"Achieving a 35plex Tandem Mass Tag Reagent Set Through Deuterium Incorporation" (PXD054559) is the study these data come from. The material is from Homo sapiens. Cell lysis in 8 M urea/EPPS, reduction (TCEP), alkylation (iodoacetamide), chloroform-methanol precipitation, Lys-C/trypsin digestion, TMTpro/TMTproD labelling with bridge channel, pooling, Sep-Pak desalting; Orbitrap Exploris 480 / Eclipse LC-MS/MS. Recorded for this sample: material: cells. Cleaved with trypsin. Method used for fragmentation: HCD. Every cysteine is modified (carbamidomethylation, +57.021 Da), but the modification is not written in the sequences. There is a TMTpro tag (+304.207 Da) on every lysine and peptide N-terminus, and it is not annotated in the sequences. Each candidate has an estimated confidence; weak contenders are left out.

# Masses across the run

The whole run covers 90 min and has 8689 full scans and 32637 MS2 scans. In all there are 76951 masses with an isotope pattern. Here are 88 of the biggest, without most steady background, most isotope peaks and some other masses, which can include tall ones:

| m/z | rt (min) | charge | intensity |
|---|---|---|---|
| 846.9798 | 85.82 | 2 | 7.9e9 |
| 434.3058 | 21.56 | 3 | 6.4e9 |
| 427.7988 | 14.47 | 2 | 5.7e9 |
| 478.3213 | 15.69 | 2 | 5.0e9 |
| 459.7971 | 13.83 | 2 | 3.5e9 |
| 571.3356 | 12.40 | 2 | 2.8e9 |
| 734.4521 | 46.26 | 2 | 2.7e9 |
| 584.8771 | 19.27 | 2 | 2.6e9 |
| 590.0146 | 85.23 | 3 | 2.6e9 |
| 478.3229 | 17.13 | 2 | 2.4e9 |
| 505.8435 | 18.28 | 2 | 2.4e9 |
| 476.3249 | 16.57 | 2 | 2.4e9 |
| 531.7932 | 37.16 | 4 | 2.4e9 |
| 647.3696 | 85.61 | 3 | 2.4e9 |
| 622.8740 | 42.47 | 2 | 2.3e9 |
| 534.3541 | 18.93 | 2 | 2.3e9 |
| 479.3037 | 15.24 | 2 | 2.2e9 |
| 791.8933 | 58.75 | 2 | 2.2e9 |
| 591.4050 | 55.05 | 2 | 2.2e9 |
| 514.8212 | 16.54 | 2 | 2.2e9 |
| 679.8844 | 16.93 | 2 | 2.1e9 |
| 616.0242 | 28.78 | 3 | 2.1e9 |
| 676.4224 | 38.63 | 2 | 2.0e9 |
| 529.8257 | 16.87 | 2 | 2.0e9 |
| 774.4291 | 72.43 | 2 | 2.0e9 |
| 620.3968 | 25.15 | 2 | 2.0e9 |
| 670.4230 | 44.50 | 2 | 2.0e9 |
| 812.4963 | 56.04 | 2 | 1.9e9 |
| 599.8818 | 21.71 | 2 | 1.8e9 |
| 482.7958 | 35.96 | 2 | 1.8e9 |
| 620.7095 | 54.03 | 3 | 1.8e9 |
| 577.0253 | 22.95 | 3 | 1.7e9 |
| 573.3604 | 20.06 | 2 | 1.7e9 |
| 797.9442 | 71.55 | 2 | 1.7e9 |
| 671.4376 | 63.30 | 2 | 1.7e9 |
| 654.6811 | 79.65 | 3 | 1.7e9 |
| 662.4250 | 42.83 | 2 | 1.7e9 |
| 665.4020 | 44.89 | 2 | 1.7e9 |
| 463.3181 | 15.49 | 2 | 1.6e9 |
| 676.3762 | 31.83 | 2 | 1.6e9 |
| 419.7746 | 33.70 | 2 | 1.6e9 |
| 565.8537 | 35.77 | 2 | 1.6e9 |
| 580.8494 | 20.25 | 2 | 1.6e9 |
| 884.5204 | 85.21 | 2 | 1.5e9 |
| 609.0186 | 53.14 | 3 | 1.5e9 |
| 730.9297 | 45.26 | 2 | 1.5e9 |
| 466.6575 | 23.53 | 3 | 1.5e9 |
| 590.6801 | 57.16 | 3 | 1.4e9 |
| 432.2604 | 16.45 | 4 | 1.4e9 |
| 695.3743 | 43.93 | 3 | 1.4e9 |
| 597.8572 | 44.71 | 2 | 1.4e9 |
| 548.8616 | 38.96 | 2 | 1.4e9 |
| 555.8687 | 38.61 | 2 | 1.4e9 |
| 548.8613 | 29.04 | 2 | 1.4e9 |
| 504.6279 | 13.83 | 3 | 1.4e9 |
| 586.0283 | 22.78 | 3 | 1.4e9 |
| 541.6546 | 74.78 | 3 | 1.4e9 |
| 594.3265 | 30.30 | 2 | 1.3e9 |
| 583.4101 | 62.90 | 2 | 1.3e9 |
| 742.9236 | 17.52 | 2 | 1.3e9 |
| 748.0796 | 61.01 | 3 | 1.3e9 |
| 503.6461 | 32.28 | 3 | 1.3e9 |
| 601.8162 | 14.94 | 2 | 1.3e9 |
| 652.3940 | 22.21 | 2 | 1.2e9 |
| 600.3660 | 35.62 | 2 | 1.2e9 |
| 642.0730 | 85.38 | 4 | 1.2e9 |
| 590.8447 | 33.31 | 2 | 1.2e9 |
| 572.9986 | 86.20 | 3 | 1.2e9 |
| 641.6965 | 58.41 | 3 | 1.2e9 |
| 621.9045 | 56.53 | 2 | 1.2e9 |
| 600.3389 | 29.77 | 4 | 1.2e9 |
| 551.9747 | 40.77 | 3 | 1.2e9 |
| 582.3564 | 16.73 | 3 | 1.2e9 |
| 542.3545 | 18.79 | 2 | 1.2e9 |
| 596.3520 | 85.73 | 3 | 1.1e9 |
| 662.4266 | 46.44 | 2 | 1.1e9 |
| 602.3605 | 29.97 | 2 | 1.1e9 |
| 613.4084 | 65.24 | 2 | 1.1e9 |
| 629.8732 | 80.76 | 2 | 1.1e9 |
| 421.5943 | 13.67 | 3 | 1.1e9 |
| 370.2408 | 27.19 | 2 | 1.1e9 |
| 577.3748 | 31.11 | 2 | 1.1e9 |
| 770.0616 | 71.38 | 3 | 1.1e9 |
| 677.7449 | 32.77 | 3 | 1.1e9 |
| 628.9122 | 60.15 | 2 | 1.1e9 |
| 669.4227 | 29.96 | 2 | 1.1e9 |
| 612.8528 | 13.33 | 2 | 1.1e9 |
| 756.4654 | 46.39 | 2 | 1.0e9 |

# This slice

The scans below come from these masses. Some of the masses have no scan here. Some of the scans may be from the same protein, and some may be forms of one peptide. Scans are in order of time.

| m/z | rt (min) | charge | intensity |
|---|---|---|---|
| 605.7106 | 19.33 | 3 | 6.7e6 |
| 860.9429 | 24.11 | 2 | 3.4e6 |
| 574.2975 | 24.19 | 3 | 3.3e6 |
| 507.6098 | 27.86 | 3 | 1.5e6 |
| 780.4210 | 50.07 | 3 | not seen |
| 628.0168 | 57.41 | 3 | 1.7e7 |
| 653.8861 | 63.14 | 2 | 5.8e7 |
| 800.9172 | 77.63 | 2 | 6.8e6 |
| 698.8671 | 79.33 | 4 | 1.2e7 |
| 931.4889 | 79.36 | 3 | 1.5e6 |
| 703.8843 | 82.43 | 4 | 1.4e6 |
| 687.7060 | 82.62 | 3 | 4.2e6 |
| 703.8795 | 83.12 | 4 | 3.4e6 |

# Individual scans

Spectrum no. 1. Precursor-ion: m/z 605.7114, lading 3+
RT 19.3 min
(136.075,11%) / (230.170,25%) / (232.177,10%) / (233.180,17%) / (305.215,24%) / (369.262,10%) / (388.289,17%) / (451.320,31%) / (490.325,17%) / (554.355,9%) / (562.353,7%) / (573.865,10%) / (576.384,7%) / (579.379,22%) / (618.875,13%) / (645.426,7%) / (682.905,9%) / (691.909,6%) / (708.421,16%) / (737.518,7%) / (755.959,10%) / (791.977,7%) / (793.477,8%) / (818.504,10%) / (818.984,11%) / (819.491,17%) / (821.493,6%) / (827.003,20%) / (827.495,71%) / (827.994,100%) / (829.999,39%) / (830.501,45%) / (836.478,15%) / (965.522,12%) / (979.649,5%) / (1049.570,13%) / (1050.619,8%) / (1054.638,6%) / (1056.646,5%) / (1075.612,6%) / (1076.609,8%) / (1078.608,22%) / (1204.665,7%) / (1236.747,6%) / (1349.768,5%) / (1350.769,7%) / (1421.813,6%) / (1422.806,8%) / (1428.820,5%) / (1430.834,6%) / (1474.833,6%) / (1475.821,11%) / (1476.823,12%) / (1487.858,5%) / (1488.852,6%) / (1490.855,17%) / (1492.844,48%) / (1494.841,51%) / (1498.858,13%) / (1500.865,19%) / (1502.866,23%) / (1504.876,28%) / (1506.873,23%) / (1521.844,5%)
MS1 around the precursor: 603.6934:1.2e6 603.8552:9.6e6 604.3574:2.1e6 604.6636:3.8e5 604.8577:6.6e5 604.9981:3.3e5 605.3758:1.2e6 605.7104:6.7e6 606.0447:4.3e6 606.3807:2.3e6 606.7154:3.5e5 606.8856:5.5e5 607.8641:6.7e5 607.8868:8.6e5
What each peak is:
mz,ion
451.320,y1
579.379,y2
708.421,y3
836.478,y4
965.522,y5
1078.608,y6
737.518,b1
369.262,b1²⁺
979.649,b3
490.325,b3²⁺
554.355,b4²⁺
1236.747,b5
618.875,b5²⁺
682.905,b6²⁺
562.353,y2-NH3
305.215,whole tag
Assignment: KLEQEQK
Posterior probability: 99%
Next best: none in contention
Source protein: Myocardin-related transcription factor B (MRTFB, Q9ULH7)

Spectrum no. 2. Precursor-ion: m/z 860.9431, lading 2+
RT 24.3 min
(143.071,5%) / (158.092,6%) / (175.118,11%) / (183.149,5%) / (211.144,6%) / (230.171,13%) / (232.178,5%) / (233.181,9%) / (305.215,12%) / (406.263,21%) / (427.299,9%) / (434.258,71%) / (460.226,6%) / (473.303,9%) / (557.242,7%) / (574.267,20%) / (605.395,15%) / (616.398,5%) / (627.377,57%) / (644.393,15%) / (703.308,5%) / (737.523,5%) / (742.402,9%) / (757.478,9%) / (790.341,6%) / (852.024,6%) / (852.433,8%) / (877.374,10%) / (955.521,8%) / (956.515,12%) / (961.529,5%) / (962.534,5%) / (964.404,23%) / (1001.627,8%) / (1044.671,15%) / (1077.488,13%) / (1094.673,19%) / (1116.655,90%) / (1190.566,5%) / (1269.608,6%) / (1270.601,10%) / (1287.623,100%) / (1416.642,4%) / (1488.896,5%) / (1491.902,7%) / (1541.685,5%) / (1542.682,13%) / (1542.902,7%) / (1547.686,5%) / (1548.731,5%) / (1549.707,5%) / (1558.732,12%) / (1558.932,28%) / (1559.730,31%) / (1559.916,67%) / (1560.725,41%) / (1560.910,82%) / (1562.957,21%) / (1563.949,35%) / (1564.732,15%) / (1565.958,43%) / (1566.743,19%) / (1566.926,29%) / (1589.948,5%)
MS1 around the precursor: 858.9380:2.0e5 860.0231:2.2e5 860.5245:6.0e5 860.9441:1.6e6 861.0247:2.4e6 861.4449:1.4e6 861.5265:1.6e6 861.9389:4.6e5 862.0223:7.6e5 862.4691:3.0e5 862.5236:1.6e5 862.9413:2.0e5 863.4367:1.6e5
What each peak is:
mz,ion
175.118,y1
460.226,y5
574.267,y6
703.308,y7
790.341,y8
877.374,y9
964.404,y10
1077.488,y11
1190.566,y12
1287.623,y13
434.258,b1
644.393,b3
757.478,b4
158.092,y1-NH3
557.242,y6-NH3
1269.608,y13-H2O
1270.601,y13-NH3
406.263,a1
616.398,a3
852.433,p-NH3²⁺
305.215,whole tag
Assignment: EPLLSSSENGNGGR
Posterior probability: 99%
Next best: none in contention
Source protein: Rho guanine nucleotide exchange factor 1 (ARHGEF1, Q92888)

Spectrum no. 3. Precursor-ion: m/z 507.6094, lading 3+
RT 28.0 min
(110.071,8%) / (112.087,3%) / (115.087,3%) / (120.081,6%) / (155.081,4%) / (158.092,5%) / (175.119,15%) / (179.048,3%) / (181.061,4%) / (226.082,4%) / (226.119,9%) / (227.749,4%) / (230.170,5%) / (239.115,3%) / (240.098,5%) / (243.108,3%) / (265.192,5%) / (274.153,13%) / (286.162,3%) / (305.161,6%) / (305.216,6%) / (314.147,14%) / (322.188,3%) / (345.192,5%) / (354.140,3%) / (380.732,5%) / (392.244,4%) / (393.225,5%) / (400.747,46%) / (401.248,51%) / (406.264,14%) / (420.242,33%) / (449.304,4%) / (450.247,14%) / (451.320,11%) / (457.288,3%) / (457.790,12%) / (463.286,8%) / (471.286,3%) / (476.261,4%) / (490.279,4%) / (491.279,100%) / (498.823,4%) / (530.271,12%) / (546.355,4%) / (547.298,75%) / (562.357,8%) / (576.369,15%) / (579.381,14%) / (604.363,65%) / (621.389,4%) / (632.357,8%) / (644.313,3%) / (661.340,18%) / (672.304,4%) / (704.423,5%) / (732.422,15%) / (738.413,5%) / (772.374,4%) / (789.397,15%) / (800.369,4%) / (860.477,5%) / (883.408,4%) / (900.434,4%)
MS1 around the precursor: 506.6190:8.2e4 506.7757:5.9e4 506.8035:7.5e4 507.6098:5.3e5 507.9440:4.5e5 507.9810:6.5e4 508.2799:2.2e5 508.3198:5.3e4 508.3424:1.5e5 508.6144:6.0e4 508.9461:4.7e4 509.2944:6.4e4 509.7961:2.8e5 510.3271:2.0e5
What each peak is:
mz,ion
175.119,y1
322.188,y2
393.225,y3
450.247,y4
547.298,y5
274.153,y5²⁺
661.340,y6
789.397,y7
420.242,b1
491.279,b2
604.363,b3
732.422,b4
860.477,b5
158.092,y1-NH3
305.161,y2-NH3
530.271,y5-NH3
644.313,y6-NH3
772.374,y7-NH3
900.434,y8-NH3
392.244,a1
463.286,a2
576.369,a3
704.423,a4
155.081,int(PG)
226.119,int(PGA)
243.108,int(QN)
112.087,immonium R-NH3
120.081,immonium F
305.216,whole tag
Assignment: DALQQNPGAFR
Posterior probability: 99%
Next best: none in contention
Source protein: 28S rRNA (cytosine-C(5))-methyltransferase (NSUN5, Q96P11) (or a close relative)

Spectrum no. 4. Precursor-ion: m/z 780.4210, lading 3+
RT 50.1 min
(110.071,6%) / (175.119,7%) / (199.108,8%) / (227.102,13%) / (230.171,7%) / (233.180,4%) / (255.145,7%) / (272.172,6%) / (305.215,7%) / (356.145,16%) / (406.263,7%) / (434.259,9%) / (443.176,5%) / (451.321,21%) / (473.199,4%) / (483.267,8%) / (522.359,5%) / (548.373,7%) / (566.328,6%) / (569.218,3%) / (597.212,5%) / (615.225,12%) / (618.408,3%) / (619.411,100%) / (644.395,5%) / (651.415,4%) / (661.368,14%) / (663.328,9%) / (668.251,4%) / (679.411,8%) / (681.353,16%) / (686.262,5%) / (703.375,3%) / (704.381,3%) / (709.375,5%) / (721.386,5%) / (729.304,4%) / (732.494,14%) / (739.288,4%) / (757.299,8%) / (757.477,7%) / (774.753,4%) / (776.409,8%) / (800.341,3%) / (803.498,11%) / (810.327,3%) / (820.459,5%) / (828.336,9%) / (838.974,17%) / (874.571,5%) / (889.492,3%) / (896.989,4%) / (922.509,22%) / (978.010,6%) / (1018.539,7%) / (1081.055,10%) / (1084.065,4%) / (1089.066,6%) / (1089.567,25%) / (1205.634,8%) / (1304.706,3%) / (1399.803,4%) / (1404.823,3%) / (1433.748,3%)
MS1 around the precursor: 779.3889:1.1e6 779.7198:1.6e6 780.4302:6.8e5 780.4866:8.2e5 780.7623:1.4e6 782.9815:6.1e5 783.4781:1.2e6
What each peak is:
mz,ion
175.119,y1
272.172,y2
922.509,y9
661.368,y13²⁺
838.974,y16²⁺
663.328,b3
776.409,b4
889.492,b5
1018.539,b6
978.010,b16²⁺
255.145,y2-NH3
1205.634,y12-NH3
1304.706,y13-NH3
1433.748,y14-NH3
774.753,p-NH3³⁺
305.215,whole tag
Assignment: NEDLLEVGSRPGPASQLPR
Posterior probability: 90%
Next best: none in contention
Source protein: 28S rRNA (cytosine-C(5))-methyltransferase (NSUN5, Q96P11)

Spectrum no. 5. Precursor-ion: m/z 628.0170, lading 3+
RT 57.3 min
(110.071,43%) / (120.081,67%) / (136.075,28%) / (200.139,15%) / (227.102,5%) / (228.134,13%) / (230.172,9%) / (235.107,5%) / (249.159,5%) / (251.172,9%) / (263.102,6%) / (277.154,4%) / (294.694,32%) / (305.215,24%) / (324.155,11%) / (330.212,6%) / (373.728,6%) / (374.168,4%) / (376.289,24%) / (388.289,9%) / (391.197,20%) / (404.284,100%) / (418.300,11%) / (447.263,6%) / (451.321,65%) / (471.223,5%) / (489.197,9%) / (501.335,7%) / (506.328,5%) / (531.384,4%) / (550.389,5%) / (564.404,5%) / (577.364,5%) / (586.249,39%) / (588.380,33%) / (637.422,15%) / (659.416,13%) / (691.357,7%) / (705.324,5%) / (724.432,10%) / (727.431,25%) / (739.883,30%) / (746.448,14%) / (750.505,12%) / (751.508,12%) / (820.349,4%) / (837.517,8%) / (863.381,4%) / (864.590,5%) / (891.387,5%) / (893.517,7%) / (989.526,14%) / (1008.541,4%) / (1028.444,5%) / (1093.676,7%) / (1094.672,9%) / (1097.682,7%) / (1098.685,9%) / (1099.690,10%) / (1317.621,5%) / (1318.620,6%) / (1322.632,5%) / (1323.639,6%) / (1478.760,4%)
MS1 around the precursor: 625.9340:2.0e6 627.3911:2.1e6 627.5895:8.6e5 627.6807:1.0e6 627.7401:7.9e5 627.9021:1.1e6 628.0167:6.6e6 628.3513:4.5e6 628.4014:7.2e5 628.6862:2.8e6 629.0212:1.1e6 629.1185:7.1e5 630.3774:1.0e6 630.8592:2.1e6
What each peak is:
mz,ion
451.321,y1
588.380,y2
294.694,y2²⁺
659.416,y3
330.212,y3²⁺
746.448,y4
373.728,y4²⁺
893.517,y5
447.263,y5²⁺
1008.541,y6
691.357,y9²⁺
1478.760,y10
739.883,y10²⁺
404.284,b1
501.335,b2
727.431,b4
989.526,b6
376.289,a1
227.102,int(PE)
235.107,int(FS)
263.102,int(FD)
324.155,int(PPE)
374.168,int(PEF)
471.223,int(PPEF)
489.197,int(PEFD)
586.249,int(PPEFD)
110.071,immonium H
120.081,immonium F
305.215,whole tag
Assignment: VPPEFDFSAHK
Posterior probability: 99%
Next best: none in contention
Source protein: N-alpha-acetyltransferase 35, NatC auxiliary subunit (NAA35, Q5VZE5)

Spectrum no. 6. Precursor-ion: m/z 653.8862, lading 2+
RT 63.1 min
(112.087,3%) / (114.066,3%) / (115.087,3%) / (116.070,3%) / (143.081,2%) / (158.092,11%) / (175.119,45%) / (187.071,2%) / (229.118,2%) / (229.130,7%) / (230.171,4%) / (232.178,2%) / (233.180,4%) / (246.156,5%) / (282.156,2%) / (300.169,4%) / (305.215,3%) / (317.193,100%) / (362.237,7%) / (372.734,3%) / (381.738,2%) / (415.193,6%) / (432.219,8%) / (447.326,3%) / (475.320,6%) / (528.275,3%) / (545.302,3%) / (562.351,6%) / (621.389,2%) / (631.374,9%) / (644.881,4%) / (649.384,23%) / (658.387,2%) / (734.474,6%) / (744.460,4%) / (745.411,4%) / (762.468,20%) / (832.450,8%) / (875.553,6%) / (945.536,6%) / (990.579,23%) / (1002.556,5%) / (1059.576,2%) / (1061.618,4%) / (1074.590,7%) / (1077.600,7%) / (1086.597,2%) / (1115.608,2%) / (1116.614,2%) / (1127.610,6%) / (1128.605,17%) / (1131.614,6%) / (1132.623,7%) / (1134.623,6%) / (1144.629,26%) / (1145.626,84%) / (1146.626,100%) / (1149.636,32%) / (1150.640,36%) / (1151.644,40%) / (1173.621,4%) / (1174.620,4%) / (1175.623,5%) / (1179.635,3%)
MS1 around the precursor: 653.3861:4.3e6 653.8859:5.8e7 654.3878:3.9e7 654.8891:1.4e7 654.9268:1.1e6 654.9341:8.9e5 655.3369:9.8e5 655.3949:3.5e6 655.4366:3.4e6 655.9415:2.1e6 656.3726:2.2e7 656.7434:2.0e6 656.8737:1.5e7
What each peak is:
mz,ion
175.119,y1
246.156,y2
317.193,y3
432.219,y4
545.302,y5
658.387,y6
832.450,y8
945.536,y9
362.237,b1
475.320,b2
562.351,b3
649.384,b4
762.468,b5
875.553,b6
990.579,b7
1061.618,b8
158.092,y1-NH3
229.130,y2-NH3
300.169,y3-NH3
415.193,y4-NH3
528.275,y5-NH3
631.374,b4-H2O
744.460,b5-H2O
447.326,a2
621.389,a4
734.474,a5
644.881,p-H2O²⁺
115.087,int(AA-CO)
143.081,int(AA)
187.071,int(DA)
229.118,int(LD)
112.087,immonium R-NH3
305.215,whole tag
Assignment: GLSSILDAAR
Posterior probability: 99%
Next best: none in contention
Source protein: Rho guanine nucleotide exchange factor 1 (ARHGEF1, Q92888)

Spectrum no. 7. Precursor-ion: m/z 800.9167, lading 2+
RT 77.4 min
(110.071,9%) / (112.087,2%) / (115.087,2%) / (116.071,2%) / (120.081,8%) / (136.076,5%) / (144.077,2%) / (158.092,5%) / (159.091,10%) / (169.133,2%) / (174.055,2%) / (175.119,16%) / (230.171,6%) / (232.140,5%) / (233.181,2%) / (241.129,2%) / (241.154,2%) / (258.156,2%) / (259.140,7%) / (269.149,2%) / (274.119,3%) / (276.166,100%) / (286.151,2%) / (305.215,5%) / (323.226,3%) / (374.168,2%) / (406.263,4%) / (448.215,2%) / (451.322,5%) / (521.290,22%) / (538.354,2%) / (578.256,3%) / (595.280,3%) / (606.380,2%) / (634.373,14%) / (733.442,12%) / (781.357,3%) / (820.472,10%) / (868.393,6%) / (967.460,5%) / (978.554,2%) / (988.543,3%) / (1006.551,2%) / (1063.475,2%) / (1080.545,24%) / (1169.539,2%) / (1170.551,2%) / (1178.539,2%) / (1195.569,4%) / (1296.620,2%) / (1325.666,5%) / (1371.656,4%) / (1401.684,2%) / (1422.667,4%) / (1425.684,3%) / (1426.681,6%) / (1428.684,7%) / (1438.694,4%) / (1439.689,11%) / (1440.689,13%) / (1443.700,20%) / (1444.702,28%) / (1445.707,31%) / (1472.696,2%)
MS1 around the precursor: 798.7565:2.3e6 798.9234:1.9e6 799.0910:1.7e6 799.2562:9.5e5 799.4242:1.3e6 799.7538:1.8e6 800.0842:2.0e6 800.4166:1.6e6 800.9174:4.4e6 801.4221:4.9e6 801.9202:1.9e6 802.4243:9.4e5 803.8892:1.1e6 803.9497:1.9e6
What each peak is:
mz,ion
175.119,y1
276.166,y2
448.215,y4
595.280,y5
781.357,y6
868.393,y7
967.460,y8
1080.545,y9
1195.569,y10
406.263,b1
521.290,b2
634.373,b3
733.442,b4
820.472,b5
1006.551,b6
1325.666,b9
158.092,y1-NH3
258.156,y2-H2O
259.140,y2-NH3
374.168,y3-NH3
578.256,y5-NH3
1178.539,y10-NH3
988.543,b6-H2O
606.380,a3
978.554,a6
274.119,int(SW)
112.087,immonium R-NH3
120.081,immonium F
159.091,immonium W
305.215,whole tag
Assignment: TDIVSWFGDTR
Posterior probability: 99%
Next best: none in contention
Source protein: Zinc fingers and homeoboxes protein 1 (ZHX1, Q9UKY1)

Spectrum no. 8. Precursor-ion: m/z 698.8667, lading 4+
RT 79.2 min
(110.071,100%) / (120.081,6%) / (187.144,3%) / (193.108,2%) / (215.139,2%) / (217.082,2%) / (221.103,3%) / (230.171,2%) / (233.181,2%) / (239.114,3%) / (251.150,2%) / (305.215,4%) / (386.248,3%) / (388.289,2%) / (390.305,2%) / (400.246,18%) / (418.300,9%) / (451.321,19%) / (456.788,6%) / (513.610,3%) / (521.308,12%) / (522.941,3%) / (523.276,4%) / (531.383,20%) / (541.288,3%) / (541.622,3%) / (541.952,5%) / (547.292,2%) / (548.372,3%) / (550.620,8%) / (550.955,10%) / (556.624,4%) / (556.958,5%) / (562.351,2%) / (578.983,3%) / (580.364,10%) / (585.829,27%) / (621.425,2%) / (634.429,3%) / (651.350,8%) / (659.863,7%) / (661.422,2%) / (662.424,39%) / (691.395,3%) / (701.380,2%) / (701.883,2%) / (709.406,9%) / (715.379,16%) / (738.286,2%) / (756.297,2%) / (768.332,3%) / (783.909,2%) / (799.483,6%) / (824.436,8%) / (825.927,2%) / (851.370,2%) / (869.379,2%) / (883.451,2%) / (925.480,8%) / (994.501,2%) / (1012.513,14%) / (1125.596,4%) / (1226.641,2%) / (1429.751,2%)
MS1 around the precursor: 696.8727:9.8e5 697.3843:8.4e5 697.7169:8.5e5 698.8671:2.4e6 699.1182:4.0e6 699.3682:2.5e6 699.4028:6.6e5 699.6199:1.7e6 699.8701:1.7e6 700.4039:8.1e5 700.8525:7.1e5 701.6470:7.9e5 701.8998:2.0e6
What each peak is:
mz,ion
451.321,y1
580.364,y2
709.406,y3
824.436,y4
925.480,y5
1012.513,y6
1125.596,y7
1226.641,y8
418.300,b1
531.383,b2
662.424,b3
799.483,b4
400.246,b4²⁺
456.788,b5²⁺
521.308,b6²⁺
585.829,b7²⁺
651.350,b8²⁺
1429.751,b9
715.379,b9²⁺
783.909,b10²⁺
522.941,b10³⁺
556.624,b11³⁺
562.351,y2-H2O
691.395,y3-H2O
994.501,y6-H2O
825.927,b11-NH3²⁺
390.305,a1
634.429,a3
187.144,int(TI-CO)
215.139,int(TI)
217.082,int(TD)
221.103,int(HT-H2O)
239.114,int(HT)
251.150,int(HL)
110.071,immonium H
305.215,whole tag
523.276,b10³⁺ isotope
556.958,b11³⁺ isotope
Assignment: LLMHLEEMQHTISTDEEK
Posterior probability: 99%
Next best: none in contention
Source protein: Rho guanine nucleotide exchange factor 1 (ARHGEF1, Q92888)

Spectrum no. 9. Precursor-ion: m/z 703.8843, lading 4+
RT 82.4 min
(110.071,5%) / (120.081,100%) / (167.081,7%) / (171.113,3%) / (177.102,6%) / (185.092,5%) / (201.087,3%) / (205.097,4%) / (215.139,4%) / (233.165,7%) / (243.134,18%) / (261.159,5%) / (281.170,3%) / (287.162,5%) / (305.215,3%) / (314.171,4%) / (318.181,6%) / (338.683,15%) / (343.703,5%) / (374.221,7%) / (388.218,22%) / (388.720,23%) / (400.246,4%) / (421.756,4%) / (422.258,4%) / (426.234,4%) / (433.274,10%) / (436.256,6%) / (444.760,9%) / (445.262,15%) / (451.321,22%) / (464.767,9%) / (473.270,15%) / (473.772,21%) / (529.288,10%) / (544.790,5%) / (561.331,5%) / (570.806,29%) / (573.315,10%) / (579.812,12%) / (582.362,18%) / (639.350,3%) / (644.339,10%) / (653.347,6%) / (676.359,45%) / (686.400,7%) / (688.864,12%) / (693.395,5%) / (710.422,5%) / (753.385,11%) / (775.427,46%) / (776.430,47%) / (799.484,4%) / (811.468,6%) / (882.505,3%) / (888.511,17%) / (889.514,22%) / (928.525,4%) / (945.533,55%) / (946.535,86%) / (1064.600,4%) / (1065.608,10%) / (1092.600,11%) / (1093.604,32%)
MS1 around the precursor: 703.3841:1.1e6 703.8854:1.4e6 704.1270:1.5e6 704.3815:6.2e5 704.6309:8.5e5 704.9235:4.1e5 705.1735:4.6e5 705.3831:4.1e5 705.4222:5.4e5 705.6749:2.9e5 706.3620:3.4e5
What each peak is:
mz,ion
451.321,y1
582.362,y2
710.422,y3
811.468,y4
882.505,y5
436.256,b1
573.315,b2
287.162,b2²⁺
686.400,b3
343.703,b3²⁺
799.484,b4
400.246,b4²⁺
928.525,b5
464.767,b5²⁺
529.288,b6²⁺
579.812,b7²⁺
653.347,b8²⁺
688.864,b9²⁺
753.385,b10²⁺
693.395,y3-NH3
570.806,b7-H2O²⁺
644.339,b8-H2O²⁺
426.234,int(PSLQ)
110.071,immonium H
120.081,immonium F
305.215,whole tag
Assignment: MHILEETFAEPSLQATQMK
Posterior probability: 90%
Next best: none in contention
Source protein: Myocardin-related transcription factor B (MRTFB, Q9ULH7)

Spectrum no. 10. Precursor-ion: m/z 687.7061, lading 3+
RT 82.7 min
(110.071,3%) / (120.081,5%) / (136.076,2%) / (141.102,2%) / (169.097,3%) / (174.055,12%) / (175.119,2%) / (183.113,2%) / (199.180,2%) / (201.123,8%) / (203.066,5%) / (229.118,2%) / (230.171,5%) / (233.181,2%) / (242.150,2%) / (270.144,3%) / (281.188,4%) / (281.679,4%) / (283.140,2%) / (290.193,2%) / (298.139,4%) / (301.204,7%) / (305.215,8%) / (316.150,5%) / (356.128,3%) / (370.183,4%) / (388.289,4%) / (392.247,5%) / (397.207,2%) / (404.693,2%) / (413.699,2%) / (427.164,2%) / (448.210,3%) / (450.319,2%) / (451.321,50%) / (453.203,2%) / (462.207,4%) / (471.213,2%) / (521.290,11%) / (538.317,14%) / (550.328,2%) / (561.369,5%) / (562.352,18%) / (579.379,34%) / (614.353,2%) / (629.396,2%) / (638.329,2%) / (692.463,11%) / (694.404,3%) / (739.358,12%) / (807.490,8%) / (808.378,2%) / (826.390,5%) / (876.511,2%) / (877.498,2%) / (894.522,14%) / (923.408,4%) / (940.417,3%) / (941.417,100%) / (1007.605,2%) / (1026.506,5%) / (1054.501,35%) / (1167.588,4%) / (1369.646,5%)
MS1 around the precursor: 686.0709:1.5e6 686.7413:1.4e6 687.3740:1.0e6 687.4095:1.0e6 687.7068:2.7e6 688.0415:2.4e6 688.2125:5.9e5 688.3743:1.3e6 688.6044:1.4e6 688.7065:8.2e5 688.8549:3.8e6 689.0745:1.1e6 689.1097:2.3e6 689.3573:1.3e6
What each peak is:
mz,ion
451.321,y1
579.379,y2
290.193,y2²⁺
692.463,y3
807.490,y4
894.522,y5
1007.605,y6
392.247,b1
521.290,b2
739.358,b3
826.390,b4
941.417,b5
1054.501,b6
1167.588,b7
1369.646,b9
561.369,y2-H2O
562.352,y2-NH3
281.679,y2-NH3²⁺
876.511,y5-H2O
877.498,y5-NH3
808.378,b4-H2O
923.408,b5-H2O
1026.506,a6
183.113,int(LS-H2O)
201.123,int(LS)
203.066,int(SD)
229.118,int(DL)
242.150,int(LQ)
298.139,int(SDL-H2O)
316.150,int(SDL)
305.215,whole tag
Assignment: SEW(diox)SDLLSDLQK
Posterior probability: 90%
Next best: none in contention
Source protein: ATP-dependent 6-phosphofructokinase, muscle type (PFKM, P08237)

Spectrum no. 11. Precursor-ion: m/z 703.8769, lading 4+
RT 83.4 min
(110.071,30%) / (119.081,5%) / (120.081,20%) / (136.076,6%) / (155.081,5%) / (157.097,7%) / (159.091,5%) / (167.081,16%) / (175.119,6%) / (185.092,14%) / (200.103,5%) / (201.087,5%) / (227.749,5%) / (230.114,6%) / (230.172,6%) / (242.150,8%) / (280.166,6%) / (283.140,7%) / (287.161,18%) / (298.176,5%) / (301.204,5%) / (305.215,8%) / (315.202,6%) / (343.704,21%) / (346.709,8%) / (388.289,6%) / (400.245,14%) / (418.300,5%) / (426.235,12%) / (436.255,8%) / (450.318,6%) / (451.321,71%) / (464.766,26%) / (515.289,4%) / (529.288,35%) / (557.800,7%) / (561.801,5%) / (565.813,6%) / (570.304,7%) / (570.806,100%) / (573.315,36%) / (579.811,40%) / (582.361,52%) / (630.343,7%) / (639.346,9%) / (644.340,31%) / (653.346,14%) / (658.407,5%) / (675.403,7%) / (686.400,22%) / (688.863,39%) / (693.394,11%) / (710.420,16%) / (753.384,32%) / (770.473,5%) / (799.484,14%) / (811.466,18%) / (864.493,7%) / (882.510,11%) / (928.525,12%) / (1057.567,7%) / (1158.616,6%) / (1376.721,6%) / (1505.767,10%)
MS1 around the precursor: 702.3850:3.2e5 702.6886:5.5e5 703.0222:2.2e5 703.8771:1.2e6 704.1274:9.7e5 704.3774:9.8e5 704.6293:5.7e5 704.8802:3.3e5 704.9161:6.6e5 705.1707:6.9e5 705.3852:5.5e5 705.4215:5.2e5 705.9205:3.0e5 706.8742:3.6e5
The same precursor as scan 9. Shared peaks include that scan's b8²⁺, b9²⁺, b10²⁺, y1, y2, y3, y4 and y5.
What each peak is:
mz,ion
451.321,y1
582.361,y2
710.420,y3
811.466,y4
882.510,y5
436.255,b1
573.315,b2
287.161,b2²⁺
686.400,b3
343.704,b3²⁺
799.484,b4
400.245,b4²⁺
928.525,b5
464.766,b5²⁺
1057.567,b6
529.288,b6²⁺
1158.616,b7
579.811,b7²⁺
653.346,b8²⁺
1376.721,b9
688.863,b9²⁺
1505.767,b10
753.384,b10²⁺
693.394,y3-NH3
864.493,y5-H2O
570.806,b7-H2O²⁺
644.340,b8-H2O²⁺
658.407,a3
157.097,int(PS-CO)
167.081,int(PS-H2O)
185.092,int(PS)
200.103,int(QA)
201.087,int(AE)
230.114,int(TQ)
242.150,int(LQ)
280.166,int(PSL-H2O)
298.176,int(PSL)
426.235,int(PSLQ)
110.071,immonium H
120.081,immonium F
305.215,whole tag
Assignment: MHILEETFAEPSLQATQMK
Posterior probability: 99%
Next best: none in contention
Source protein: Myocardin-related transcription factor B (MRTFB, Q9ULH7)

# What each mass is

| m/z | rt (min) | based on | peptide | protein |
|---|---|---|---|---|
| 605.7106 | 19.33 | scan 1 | KLEQEQK | MRTFB |
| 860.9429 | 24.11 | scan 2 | EPLLSSSENGNGGR | ARHGEF1 |
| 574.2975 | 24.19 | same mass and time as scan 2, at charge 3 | EPLLSSSENGNGGR | ARHGEF1 |
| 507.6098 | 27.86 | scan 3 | DALQQNPGAFR | NSUN5 (or a close relative) |
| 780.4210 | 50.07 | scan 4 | NEDLLEVGSRPGPASQLPR | NSUN5 |
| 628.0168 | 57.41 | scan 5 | VPPEFDFSAHK | NAA35 |
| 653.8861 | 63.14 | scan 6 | GLSSILDAAR | ARHGEF1 |
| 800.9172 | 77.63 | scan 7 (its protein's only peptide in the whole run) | TDIVSWFGDTR | ZHX1 (rests on one peptide) |
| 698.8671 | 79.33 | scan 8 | LLMHLEEMQHTISTDEEK | ARHGEF1 |
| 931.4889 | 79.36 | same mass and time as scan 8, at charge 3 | LLMHLEEMQHTISTDEEK | ARHGEF1 |
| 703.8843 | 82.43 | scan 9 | MHILEETFAEPSLQATQMK | MRTFB |
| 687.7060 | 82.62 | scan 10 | SEW(diox)SDLLSDLQK | PFKM |
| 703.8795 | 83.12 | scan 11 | MHILEETFAEPSLQATQMK | MRTFB |

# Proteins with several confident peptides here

- Scans 1, 9 and 11: 2 peptides of Myocardin-related transcription factor B (MRTFB, Q9ULH7). These scans cover residues 102-120 and 576-582 of its 1088 residues.
- Scans 2, 6 and 8: 3 peptides of Rho guanine nucleotide exchange factor 1 (ARHGEF1, Q92888). These scans cover residues 197-214, 264-273 and 782-795 of its 912 residues.
- Scans 3 and 4: 2 peptides of 28S rRNA (cytosine-C(5))-methyltransferase (NSUN5, Q96P11). These scans cover residues 118-136 and 372-382 of its 429 residues. 1 of the peptides could also come from a close relative.